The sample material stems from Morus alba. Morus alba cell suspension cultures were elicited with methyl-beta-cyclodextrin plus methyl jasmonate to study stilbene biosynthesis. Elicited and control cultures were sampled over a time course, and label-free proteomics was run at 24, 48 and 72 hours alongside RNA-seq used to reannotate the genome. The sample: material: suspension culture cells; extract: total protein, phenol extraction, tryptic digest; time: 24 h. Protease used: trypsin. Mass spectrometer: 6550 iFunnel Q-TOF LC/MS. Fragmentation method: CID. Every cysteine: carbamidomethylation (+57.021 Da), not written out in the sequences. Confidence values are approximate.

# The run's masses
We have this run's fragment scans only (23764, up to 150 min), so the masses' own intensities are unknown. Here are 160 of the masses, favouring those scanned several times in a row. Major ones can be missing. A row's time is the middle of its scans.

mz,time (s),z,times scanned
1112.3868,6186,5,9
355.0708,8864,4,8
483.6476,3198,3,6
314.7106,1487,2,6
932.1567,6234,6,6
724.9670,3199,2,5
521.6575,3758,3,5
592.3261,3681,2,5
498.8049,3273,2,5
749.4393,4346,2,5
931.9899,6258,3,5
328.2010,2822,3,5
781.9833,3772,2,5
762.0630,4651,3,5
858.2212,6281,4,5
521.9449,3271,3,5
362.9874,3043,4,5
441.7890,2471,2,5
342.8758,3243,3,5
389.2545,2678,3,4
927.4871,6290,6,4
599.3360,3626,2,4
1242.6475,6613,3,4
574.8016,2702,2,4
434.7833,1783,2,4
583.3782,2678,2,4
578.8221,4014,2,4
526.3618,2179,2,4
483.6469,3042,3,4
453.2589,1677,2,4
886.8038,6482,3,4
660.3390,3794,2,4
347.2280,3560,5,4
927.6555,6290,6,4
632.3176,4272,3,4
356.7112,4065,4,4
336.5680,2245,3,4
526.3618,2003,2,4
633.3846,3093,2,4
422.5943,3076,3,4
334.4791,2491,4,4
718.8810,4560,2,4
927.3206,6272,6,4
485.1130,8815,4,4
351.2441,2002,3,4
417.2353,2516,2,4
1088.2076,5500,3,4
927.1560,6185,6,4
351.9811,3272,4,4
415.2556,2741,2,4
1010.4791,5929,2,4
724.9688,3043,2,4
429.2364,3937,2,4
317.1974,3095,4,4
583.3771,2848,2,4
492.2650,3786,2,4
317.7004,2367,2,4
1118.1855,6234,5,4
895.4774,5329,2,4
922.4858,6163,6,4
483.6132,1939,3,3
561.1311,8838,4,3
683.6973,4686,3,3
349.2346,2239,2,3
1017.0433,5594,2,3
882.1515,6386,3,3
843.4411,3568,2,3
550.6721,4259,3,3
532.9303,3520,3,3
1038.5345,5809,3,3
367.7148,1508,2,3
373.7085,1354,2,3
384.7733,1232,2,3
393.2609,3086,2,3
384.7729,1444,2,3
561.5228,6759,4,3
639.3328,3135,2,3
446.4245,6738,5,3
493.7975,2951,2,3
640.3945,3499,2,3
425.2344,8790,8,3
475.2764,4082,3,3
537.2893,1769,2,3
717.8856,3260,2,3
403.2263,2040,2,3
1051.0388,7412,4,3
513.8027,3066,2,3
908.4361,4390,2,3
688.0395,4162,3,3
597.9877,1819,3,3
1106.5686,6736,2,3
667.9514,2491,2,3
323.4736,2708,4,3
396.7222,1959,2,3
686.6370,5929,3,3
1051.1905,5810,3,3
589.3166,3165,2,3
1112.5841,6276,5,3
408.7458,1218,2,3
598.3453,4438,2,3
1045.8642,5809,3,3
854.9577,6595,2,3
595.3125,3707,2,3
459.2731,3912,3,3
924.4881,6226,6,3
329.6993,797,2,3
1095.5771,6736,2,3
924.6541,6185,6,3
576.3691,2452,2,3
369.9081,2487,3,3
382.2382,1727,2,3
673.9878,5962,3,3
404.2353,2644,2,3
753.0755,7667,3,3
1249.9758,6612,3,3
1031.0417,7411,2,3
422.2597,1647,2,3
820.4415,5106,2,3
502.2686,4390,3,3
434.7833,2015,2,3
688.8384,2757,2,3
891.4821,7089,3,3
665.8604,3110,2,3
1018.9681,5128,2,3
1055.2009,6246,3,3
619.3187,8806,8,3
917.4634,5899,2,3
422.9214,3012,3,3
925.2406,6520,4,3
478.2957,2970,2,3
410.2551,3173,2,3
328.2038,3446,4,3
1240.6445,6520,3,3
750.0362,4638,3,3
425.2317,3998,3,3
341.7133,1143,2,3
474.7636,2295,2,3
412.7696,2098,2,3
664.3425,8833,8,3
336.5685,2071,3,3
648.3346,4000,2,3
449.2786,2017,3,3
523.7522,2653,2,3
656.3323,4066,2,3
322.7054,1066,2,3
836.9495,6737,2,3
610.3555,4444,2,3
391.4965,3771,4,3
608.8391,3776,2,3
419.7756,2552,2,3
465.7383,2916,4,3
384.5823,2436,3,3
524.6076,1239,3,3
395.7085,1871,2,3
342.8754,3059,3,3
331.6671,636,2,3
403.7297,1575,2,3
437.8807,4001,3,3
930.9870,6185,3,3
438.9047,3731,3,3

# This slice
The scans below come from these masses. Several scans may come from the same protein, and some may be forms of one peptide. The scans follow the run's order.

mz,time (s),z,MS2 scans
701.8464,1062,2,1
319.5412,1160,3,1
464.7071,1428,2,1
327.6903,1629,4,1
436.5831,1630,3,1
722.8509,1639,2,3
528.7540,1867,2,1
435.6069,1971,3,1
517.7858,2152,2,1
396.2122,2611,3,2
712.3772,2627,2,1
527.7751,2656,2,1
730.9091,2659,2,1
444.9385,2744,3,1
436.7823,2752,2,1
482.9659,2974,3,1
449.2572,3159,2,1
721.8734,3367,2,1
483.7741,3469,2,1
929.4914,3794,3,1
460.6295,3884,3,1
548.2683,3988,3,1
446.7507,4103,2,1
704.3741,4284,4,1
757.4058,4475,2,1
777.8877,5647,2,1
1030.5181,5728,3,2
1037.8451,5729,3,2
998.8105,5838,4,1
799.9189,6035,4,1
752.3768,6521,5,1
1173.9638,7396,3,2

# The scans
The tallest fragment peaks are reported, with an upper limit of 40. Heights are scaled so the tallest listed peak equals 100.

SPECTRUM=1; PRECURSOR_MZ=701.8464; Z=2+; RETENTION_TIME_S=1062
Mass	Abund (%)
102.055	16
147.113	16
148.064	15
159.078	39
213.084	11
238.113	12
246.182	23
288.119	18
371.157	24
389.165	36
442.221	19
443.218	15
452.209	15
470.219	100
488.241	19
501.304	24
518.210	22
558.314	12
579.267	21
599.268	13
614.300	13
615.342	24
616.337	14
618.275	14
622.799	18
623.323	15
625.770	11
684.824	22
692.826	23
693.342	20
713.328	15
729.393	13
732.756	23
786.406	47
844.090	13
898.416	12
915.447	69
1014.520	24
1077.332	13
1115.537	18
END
Sequence: none found

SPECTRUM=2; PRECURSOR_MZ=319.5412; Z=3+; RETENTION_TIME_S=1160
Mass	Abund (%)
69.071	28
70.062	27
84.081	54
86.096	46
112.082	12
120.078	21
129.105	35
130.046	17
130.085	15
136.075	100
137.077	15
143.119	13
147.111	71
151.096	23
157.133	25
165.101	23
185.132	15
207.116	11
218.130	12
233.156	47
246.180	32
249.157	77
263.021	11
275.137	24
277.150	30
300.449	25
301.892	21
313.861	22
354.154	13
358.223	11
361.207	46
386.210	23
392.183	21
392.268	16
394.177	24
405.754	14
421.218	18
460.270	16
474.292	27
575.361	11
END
Sequence: unassigned

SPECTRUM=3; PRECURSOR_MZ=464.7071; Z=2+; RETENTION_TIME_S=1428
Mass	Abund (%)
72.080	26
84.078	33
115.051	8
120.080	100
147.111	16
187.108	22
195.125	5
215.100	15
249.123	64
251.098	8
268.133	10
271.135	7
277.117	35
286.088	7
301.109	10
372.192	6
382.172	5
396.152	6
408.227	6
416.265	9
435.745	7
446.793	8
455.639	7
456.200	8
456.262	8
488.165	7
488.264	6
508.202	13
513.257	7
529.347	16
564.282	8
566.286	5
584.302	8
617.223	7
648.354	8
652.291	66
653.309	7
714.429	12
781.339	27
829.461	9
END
Sequence: FEDENFK, very likely, 85%
Fragment assignments:
Imm-F	120.080
y5	652.291
a2	249.123
b2	277.117
y6	781.339
y1	147.111
parent-NH3^2	456.200
b5-H2O	617.223
y3	408.227
y6-H2O^2	382.172

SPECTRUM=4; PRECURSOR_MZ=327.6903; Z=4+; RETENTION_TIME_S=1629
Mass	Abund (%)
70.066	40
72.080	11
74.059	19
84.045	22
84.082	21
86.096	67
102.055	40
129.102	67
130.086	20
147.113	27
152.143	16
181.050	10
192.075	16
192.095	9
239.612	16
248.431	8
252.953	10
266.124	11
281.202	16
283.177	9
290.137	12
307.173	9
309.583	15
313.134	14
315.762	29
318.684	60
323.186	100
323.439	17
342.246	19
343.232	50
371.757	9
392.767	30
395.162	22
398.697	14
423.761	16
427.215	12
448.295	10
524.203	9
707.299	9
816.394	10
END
Sequence: AHGEETVKIPVK, near certain, 99%
Fragment assignments:
parent-H2O^4	323.186
y1-H2O	129.102
Imm-L/I	86.096
y3	343.232
Imm-E	102.055
Imm-P	70.066
y7^2	392.767
y1	147.113
Imm-E-H2O	84.045
b4	395.162
y1-NH3	130.086
y6^2	342.246
y1^2	74.059
parent-H2O^4 M+1	323.439
b6^2	313.134
b3	266.124
Imm-V	72.080
b5	524.203

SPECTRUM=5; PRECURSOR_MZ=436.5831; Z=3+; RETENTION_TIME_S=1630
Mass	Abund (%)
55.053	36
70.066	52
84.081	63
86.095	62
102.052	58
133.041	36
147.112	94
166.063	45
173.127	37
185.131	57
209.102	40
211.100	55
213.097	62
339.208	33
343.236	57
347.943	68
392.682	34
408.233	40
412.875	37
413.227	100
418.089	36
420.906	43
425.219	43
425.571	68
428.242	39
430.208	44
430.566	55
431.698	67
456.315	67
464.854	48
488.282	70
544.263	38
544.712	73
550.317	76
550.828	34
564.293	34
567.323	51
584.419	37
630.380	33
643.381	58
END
Sequence: AHGEETVKIPVK, very likely, 90%
Fragment assignments:
y1	147.112
y10^2	550.317
y4	456.315
Imm-K-NH3	84.081
Imm-L/I	86.095
y3	343.236
Imm-P	70.066
b2	209.102

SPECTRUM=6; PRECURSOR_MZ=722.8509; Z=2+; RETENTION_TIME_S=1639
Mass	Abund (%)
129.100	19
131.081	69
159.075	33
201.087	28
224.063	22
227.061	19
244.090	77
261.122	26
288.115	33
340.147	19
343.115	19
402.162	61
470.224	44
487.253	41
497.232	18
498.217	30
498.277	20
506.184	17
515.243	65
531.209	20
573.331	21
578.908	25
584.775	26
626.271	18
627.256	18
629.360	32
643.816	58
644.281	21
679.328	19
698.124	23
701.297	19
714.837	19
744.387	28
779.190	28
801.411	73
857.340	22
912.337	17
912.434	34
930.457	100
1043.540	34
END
Sequence: not identified

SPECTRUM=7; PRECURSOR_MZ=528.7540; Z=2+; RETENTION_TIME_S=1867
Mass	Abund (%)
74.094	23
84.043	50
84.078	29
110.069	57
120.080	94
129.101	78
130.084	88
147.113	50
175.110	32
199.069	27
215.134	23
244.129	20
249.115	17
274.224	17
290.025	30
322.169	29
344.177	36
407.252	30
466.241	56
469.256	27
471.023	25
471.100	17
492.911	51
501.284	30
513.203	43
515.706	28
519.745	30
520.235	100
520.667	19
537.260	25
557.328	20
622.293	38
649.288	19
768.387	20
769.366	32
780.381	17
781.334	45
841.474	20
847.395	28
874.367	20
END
Sequence: KFEDENFK, very likely, 95%
Fragment assignments:
b4	520.235
Imm-F	120.080
y1-NH3	130.084
y1-H2O	129.101
Imm-E-H2O	84.043
y1	147.113
y6	781.334
parent-H2O^2	519.745
y4	537.260
b5	649.288

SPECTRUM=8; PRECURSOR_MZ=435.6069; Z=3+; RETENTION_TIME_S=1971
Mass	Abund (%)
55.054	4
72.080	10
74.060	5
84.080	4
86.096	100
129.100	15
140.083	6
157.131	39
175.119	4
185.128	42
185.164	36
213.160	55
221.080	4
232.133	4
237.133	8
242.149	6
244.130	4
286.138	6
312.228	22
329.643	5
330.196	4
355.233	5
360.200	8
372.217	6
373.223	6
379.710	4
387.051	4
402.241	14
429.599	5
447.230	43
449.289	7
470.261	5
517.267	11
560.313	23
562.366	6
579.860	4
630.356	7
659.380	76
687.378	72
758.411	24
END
Sequence: HVVLITNVKPGK, very likely, 90%
Fragment assignments:
Imm-L/I	86.096
internal-VVL	312.228
y1-H2O	129.100
Imm-V	72.080
b2	237.133
b4	449.289
b5	562.366
y7^2	372.217
y1^2	74.060
parent-H2O^3	429.599
Imm-K-NH3	84.080
b11^2	579.860

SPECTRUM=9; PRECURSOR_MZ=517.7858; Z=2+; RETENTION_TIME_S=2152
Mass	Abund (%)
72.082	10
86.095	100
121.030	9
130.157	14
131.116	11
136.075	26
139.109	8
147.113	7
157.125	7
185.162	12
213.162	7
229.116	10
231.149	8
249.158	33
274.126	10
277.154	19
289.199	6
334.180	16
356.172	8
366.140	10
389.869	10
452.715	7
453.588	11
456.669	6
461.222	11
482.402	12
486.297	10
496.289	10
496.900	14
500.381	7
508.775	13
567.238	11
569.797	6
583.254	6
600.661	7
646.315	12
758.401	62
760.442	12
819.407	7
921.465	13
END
Sequence: LYGTNPLEK, very likely, 90%
Fragment assignments:
Imm-L/I	86.095
y7	758.401
a2	249.158
Imm-Y	136.075
b2	277.154
b3	334.180
y8	921.465
parent-H2O^2	508.775
b6	646.315
y4	486.297
y8-NH3^2	452.715
y1	147.113

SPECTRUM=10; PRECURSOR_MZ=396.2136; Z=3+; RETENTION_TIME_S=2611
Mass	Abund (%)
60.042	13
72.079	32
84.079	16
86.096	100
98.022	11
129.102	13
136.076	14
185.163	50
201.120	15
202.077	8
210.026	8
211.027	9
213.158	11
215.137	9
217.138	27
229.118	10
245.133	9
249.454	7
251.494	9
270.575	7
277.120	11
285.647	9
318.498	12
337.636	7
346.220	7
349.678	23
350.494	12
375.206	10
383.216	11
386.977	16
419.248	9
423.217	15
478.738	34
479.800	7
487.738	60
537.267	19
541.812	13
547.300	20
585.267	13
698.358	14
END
Sequence: IVEFLSDHAR, near certain, 99%
Fragment assignments:
Imm-L/I	86.096
y8^2	487.738
a2	185.163
y8-H2O^2	478.738
Imm-V	72.079
y6^2	349.678
y9^2	537.267
y7^2	423.217
y6	698.358
y5	585.267
b2	213.158
y3	383.216
internal-EF	277.120
internal-VE	229.118

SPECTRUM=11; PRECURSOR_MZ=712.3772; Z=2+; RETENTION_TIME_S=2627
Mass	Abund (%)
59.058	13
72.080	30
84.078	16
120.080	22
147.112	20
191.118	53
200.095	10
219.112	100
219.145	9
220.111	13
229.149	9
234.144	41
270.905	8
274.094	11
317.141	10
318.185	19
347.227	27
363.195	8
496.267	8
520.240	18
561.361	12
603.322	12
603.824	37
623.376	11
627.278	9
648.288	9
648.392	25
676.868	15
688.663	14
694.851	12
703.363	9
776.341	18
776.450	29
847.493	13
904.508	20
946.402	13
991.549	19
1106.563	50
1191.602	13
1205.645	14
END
Sequence: AFVDSGAQSTIISK, near certain, 99%
Fragment assignments:
b2	219.112
a2	191.118
y11	1106.563
y2	234.144
Imm-V	72.080
y7	776.450
y3	347.227
y6	648.392
Imm-F	120.080
y9	904.508
y1	147.112
y10	991.549
b3	318.185
b5	520.240
y13^2	676.868
y12	1205.645
y8	847.493
y5	561.361
y12^2	603.322
b7	648.288
parent-H2O^2	703.363
y10^2	496.267

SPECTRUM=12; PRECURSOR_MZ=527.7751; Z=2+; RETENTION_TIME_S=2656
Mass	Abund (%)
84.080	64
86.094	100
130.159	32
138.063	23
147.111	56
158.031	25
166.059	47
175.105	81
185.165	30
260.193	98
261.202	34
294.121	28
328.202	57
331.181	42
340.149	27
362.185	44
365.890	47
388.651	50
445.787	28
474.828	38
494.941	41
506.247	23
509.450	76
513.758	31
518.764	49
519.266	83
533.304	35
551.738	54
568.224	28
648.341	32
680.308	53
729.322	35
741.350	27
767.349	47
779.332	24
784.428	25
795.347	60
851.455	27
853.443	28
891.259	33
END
Sequence: [+27.9949]-HQCIIDLK, very likely, 90%
Fragment assignments:
Imm-L/I	86.094
y2	260.193
Imm-K-NH3	84.080
b6	795.347
y1	147.111
b5	680.308
parent-H2O^2	518.764
b1	166.059
b2	294.121
a1	138.063

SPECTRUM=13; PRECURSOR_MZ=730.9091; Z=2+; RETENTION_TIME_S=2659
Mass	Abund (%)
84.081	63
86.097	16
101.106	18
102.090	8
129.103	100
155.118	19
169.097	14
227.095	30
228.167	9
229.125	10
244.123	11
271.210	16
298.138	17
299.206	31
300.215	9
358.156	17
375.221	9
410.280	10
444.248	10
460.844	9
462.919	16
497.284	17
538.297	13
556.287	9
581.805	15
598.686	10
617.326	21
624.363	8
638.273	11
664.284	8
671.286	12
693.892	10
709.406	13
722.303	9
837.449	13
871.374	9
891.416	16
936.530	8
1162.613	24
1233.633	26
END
Sequence: KVAPEVVAEYTVR, very likely, 90%
Fragment assignments:
Imm-K-NH3	84.081
b3	299.206
y11	1233.633
y10	1162.613
y11^2	617.326
a1	101.106
internal-APE	298.138
a3	271.210
y10^2	581.805
y7	837.449
y4	538.297
b2	228.167
y8	936.530
b6	624.363

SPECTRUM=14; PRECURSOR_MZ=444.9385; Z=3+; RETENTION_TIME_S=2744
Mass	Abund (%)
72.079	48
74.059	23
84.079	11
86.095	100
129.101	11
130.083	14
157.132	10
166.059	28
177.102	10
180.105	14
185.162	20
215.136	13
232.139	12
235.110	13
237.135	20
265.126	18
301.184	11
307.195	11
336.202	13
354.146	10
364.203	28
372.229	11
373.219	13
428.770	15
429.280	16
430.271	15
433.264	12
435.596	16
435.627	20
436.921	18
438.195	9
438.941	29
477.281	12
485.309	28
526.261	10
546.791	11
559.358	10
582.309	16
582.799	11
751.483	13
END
Against scan 8, this peptide measures about 27.99 Da heavier. Shared peaks include that scan's y1^2. Moved by the same mass: that scan's b2 to 265.126, b4 to 477.281.
Sequence: [+27.9949]-HVVLITNVKPGK, likely, 80%
Fragment assignments:
Imm-L/I	86.095
Imm-V	72.079
parent-H2O^3	438.941
b1	166.059
y9^2	485.309
b3	364.203
y1^2	74.059
a2	237.135
b2	265.126
y4	429.280
y8^2	428.770
a3	336.202
b4	477.281
y7^2	372.229
y3	301.184
y1-H2O	129.101

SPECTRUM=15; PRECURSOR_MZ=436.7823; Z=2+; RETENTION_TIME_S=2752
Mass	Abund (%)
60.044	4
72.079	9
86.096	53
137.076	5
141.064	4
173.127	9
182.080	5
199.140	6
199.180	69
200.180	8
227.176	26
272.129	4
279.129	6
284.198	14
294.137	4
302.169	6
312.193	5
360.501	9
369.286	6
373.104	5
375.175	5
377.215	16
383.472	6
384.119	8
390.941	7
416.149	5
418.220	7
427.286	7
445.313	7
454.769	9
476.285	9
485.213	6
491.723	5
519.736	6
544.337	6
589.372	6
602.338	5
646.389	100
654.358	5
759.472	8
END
Sequence: LIGLVTTR, near certain, 99%
Fragment assignments:
y6	646.389
a2	199.180
Imm-L/I	86.096
b2	227.176
y3	377.215
b3	284.198
y4	476.285
Imm-V	72.079
y7	759.472
y5	589.372
internal-VTT	302.169

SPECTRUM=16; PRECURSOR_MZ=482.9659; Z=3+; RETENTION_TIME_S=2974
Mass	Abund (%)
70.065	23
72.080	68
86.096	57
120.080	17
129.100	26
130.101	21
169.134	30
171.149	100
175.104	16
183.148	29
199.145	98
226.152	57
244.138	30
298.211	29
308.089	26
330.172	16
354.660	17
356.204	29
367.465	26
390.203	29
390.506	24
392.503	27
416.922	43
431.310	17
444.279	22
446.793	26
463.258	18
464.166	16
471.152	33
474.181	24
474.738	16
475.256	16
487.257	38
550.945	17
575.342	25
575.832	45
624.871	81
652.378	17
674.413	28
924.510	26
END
Sequence: VVVPKPINLPSQR, near certain, 99%
Fragment assignments:
a2	171.149
b2	199.145
y11^2	624.871
Imm-V	72.080
Imm-L/I	86.096
internal-PK	226.152
y4	487.257
y4^2	244.138
y3	390.203
b3	298.211
y12^2	674.413
y8	924.510
y10^2	575.342
Imm-P	70.065

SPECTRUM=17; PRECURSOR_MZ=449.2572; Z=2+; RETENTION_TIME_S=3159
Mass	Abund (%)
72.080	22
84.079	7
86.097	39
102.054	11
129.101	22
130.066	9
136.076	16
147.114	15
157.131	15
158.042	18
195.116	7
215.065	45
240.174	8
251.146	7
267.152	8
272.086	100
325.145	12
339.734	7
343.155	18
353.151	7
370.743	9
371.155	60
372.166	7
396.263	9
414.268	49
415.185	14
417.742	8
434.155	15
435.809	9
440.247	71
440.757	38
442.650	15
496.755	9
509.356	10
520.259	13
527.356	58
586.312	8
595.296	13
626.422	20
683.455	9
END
Sequence: [+27.9949]-EGGVLPGIK, very likely, 90%
Fragment assignments:
b3	272.086
parent-H2O^2	440.247
b4	371.155
y5	527.356
y4	414.268
b2	215.065
Imm-L/I	86.097
Imm-V	72.080
y1-H2O	129.101
y6	626.422
b1	158.042
y1	147.114
Imm-E	102.054
y8^2	370.743
y7	683.455
b4-H2O	353.151

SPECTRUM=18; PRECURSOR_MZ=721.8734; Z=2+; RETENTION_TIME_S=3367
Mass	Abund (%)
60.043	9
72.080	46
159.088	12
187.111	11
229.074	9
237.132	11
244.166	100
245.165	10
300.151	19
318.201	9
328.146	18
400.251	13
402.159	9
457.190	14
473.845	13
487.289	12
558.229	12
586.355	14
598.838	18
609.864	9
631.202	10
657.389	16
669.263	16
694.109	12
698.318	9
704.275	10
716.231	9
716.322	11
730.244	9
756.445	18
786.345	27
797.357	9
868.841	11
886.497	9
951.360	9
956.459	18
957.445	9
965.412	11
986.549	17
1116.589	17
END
Sequence: [+42.0106]-ADVETEVAVSGVPK, near certain, 99%
Fragment assignments:
y2	244.166
Imm-V	72.080
b7	786.345
a3	300.151
y12-H2O^2	598.838
b9	956.459
b3	328.146
y10	986.549
b6-H2O	669.263
y7	657.389
y6	586.355
b4	457.190
y4	400.251
y5	487.289
Imm-S	60.043

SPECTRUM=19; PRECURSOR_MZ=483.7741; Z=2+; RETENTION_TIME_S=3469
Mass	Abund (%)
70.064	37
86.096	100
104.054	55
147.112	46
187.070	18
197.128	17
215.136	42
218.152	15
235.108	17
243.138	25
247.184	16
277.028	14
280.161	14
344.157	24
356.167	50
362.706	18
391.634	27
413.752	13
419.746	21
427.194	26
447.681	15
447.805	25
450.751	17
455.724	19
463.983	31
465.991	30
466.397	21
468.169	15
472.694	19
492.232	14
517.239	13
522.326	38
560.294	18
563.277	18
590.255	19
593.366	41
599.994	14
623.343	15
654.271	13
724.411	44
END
Sequence: ELMAYLVK, very likely, 90%
Fragment assignments:
Imm-L/I	86.096
Imm-M	104.054
b3-H2O	356.167
y1	147.112
y6	724.411
a2	215.136
y5	593.366
y4	522.326
b4-H2O	427.194
b2	243.138
b5-H2O	590.255
y6^2	362.706
internal-AY	235.108

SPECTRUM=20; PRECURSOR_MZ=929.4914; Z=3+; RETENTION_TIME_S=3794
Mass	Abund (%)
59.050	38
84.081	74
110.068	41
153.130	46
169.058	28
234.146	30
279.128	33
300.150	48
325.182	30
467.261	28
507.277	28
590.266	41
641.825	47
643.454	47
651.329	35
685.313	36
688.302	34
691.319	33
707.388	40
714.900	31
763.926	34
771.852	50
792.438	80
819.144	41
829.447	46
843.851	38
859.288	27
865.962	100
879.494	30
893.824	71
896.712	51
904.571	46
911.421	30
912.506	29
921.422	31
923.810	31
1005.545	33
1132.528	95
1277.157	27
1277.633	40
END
Sequence: ALNDHHVLLEGTLLKPNMVTPGSDSK, very likely, 90%
Fragment assignments:
y11	1132.528
Imm-K-NH3	84.081
b12-H2O^2	641.825
y6	590.266
Imm-H	110.068
b13^2	707.388
b14^2	763.926
y7	691.319
parent-NH3^3	923.810
y9	921.422
y2	234.146
b9^2	507.277
b24^2	1277.157

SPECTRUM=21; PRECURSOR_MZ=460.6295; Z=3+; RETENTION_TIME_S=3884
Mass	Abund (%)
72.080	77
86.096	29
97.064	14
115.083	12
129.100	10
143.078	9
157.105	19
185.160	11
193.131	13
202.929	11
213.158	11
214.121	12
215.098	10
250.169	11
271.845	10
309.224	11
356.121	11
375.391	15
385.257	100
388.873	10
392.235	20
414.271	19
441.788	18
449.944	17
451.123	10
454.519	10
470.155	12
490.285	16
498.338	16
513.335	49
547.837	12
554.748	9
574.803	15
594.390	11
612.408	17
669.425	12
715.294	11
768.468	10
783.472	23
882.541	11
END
Sequence: KATLVVGNVLPIR, near certain, 99%
Fragment assignments:
y3	385.257
Imm-V	72.080
b5	513.335
Imm-L/I	86.096
b8	783.472
b8^2	392.235
b4	414.271
b6	612.408
y4	498.338
y3^2	193.131
b7	669.425
internal-LV	213.158
b9	882.541
b6-H2O	594.390
y7	768.468

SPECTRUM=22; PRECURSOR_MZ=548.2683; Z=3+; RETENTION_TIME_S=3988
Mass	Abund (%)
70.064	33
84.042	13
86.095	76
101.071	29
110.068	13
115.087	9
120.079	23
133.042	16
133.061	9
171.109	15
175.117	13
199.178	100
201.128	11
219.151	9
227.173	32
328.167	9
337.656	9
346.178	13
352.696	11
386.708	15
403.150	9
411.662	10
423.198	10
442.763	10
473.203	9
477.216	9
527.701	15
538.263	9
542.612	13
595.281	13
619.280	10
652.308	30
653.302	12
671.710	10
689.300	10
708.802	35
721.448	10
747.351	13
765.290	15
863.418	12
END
Sequence: IIPTFMCQGGDFTR, very likely, 90%
Fragment assignments:
a2	199.178
Imm-L/I	86.095
y12^2	708.802
Imm-P	70.064
b2	227.173
y6	652.308
Imm-Q	101.071
Imm-F	120.079
Imm-C(cam)	133.042
y9-NH3^2	527.701
y5	595.281
y1	175.117
b7	863.418
internal-PTFM	477.216
y4	538.263

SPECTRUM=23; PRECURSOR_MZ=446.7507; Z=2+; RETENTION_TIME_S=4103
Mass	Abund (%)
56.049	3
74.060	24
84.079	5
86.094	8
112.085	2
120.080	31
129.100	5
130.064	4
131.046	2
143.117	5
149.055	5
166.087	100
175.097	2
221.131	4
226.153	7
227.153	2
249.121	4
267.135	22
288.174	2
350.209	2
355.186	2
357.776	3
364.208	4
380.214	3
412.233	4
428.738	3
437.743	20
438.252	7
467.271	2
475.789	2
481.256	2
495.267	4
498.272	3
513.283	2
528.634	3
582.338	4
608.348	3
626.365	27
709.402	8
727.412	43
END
Sequence: KPWTLTF, very likely, 95%
Fragment assignments:
y1	166.087
b6	727.412
Imm-F	120.080
b5	626.365
Imm-T	74.060
y2	267.135
parent-H2O^2	437.743
b6-H2O	709.402
Imm-L/I	86.094
b2	226.153
Imm-K-NH3	84.079
b6^2	364.208
b4-H2O	495.267
b3	412.233
y2-H2O	249.121
b5-H2O	608.348
y3	380.214
internal-PWTL	498.272
b4	513.283

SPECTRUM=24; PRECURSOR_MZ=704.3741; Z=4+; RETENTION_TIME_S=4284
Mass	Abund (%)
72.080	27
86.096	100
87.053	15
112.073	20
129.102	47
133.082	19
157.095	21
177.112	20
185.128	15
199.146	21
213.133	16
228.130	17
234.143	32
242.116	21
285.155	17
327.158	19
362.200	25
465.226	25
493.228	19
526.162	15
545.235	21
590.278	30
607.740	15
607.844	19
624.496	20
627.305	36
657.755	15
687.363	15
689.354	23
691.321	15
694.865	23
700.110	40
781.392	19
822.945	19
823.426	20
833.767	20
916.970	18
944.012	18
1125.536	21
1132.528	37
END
Sequence: no peptide assigned

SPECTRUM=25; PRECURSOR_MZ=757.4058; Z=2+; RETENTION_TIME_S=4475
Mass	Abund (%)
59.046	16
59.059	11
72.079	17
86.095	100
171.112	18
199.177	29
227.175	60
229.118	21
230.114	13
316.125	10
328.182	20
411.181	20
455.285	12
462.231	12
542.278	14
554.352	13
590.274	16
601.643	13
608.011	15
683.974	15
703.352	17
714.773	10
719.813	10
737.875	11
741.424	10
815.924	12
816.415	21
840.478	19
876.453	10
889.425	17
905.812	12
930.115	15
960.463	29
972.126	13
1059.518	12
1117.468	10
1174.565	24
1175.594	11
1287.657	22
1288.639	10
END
Sequence: ILLDVADALEANEK, very likely, 90%
Fragment assignments:
Imm-L/I	86.095
b2	227.175
y9	960.463
a2	199.177
y11	1174.565
y12	1287.657
internal-LD	229.118
internal-VA	171.112
y8	889.425
y6	703.352
Imm-V	72.079
y5	590.274
b5	554.352
b4	455.285
y10	1059.518

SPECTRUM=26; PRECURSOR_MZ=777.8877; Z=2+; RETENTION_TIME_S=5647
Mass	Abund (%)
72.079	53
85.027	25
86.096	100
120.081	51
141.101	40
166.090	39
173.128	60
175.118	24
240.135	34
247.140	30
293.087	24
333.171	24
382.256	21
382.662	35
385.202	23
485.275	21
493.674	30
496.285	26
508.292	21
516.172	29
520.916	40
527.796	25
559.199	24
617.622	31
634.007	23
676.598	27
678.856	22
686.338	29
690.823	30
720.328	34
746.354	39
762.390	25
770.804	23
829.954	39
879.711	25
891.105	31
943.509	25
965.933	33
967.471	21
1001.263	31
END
Sequence: none found

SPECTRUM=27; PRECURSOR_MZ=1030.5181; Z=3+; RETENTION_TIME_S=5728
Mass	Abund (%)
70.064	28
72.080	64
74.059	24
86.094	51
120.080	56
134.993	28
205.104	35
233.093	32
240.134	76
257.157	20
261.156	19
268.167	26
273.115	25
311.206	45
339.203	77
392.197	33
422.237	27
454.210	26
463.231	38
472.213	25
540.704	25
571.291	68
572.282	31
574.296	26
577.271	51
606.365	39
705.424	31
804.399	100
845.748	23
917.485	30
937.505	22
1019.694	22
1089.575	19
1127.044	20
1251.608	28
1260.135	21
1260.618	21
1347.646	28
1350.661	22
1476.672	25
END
Sequence: TMPAAVPAVVFLSGGQSEEEATLNLNAMNK, very likely, 90%
Fragment assignments:
y7	804.399
internal-PAAV	339.203
internal-PAA	240.134
b6	571.291
Imm-V	72.080
Imm-F	120.080
Imm-L/I	86.094
y5	577.271
y4	463.231
a2	205.104
y3	392.197
b2	233.093
y8	917.485
Imm-P	70.064
y12	1347.646
y24-NH3^2	1251.608
internal-AVP	268.167
b5-H2O	454.210
b5	472.213
y13	1476.672
internal-GQS	273.115
y1^2	74.059
b10	937.505
y24^2	1260.135
y2	261.156
y10	1089.575

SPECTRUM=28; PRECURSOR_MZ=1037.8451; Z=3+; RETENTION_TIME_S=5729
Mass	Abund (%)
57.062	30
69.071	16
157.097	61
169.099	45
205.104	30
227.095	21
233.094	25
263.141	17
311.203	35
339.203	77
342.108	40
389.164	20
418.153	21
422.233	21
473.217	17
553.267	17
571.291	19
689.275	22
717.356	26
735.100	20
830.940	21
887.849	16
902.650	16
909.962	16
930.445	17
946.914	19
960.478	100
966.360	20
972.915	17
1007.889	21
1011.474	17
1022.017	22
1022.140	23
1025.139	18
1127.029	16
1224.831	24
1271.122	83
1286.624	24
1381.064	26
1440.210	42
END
Sequence: no reliable match

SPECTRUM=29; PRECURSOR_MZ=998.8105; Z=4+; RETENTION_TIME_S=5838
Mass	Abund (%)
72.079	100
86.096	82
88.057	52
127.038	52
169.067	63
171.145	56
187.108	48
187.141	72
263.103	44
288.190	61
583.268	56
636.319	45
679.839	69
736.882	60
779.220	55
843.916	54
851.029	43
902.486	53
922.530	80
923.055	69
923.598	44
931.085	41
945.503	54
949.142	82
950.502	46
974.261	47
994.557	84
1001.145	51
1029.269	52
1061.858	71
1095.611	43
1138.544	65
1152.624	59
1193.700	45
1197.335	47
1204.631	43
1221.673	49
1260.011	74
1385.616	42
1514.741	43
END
Sequence: none found

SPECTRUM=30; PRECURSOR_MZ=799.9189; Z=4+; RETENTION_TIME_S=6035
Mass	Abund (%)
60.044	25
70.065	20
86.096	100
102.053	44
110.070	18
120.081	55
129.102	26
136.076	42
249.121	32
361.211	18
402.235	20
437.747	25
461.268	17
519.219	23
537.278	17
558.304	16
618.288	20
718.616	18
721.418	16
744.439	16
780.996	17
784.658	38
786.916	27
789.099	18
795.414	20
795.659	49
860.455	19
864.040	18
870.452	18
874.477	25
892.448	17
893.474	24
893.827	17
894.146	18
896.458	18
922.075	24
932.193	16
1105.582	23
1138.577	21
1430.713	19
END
Sequence: no peptide assigned

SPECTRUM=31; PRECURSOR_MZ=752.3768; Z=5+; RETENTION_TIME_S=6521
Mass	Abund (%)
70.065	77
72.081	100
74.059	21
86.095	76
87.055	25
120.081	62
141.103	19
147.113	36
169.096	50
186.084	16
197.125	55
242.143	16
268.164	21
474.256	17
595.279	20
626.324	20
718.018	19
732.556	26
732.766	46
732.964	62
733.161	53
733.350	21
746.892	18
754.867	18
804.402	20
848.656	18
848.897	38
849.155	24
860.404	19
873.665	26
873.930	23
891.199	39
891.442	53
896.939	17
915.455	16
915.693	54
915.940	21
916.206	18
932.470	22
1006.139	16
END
Sequence: no peptide assigned

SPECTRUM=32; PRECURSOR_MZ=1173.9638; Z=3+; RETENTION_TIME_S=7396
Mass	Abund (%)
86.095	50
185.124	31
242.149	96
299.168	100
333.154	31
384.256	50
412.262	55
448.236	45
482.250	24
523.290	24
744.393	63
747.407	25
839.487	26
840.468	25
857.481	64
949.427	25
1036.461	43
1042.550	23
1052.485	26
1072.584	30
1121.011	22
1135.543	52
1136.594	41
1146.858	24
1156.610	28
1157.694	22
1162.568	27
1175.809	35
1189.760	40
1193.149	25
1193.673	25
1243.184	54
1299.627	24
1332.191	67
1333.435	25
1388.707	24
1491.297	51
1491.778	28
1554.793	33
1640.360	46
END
Sequence: no reliable match

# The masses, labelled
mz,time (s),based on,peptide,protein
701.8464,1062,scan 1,unassigned,-
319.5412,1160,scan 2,unassigned,-
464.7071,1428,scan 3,FEDENFK,Peptidyl-prolyl cis-trans isomerase (W9RQR8)
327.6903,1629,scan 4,AHGEETVKIPVK,Late embryogenesis abundant protein Lea14-A (W9RF40)
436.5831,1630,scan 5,AHGEETVKIPVK,Late embryogenesis abundant protein Lea14-A (W9RF40)
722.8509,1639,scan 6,unassigned,-
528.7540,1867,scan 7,KFEDENFK,Peptidyl-prolyl cis-trans isomerase (W9RQR8)
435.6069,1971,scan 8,HVVLITNVKPGK,Putative methionine--tRNA ligase (W9RLU8)
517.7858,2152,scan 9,LYGTNPLEK,glutathione transferase (W9RF77)
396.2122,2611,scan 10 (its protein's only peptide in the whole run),IVEFLSDHAR,Glucosamine 6-phosphate N-acetyltransferase (W9RG41) (rests on one peptide)
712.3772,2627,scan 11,AFVDSGAQSTIISK,DNA damage-inducible protein 1 (W9RCT4)
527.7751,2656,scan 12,[+27.9949]-HQCIIDLK,DNA damage-inducible protein 1 (W9RCT4)
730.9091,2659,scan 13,KVAPEVVAEYTVR,Fructose-bisphosphate aldolase (W9QQH1)
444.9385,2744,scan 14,[+27.9949]-HVVLITNVKPGK (uncertain),"Putative methionine--tRNA ligase (W9RLU8), if the peptide is right"
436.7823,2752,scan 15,LIGLVTTR,P5CS
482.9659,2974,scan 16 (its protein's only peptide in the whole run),VVVPKPINLPSQR,Protein MODIFIER OF SNC1 1 (W9S7K7) (rests on one peptide)
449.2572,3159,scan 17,[+27.9949]-EGGVLPGIK,Fructose-bisphosphate aldolase (W9QQH1)
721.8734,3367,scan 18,[+42.0106]-ADVETEVAVSGVPK,40S ribosomal protein S15 (W9RI49)
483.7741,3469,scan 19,ELMAYLVK,"phosphoglucomutase (alpha-D-glucose-1,6-bisphosphate-dependent) (W9RGV2)"
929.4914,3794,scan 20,ALNDHHVLLEGTLLKPNMVTPGSDSK,Fructose-bisphosphate aldolase (W9QQH1)
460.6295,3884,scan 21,KATLVVGNVLPIR,60S ribosomal protein L8 (W9T0U7)
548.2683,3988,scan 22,IIPTFMCQGGDFTR,Peptidyl-prolyl cis-trans isomerase (W9RQR8)
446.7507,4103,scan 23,KPWTLTF,Fructose-bisphosphate aldolase (W9QQH1)
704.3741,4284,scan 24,unassigned,-
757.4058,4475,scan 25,ILLDVADALEANEK,P5CS
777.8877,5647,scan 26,unassigned,-
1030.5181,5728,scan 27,TMPAAVPAVVFLSGGQSEEEATLNLNAMNK,Fructose-bisphosphate aldolase (W9QQH1)
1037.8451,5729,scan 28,unassigned,-
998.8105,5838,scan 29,unassigned,-
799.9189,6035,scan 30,unassigned,-
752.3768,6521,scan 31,unassigned,-
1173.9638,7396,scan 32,unassigned,-

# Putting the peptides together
- Scans 3, 7 and 22: 3 peptides of Peptidyl-prolyl cis-trans isomerase (L484_024532, W9RQR8, Morus notabilis). These scans cover residues 64-77 and 90-97 of its 175 residues.
- Scans 11 and 12: 2 peptides of DNA damage-inducible protein 1 (L484_023749, W9RCT4, Morus notabilis). These scans cover residues 210-223 and 356-363 of its 475 residues.
- Scans 13, 17, 20, 23 and 27: 5 peptides of Fructose-bisphosphate aldolase (L484_013808, W9QQH1, Morus notabilis). These scans cover residues 95-103, 211-249, 254-283 and 288-294 of its 358 residues.
- Scans 15 and 25: 2 peptides of Delta-1-pyrroline-5-carboxylate synthetase (P5CS, L7YHV5, Morus alba). These scans cover residues 320-333 and 464-471 of its 497 residues.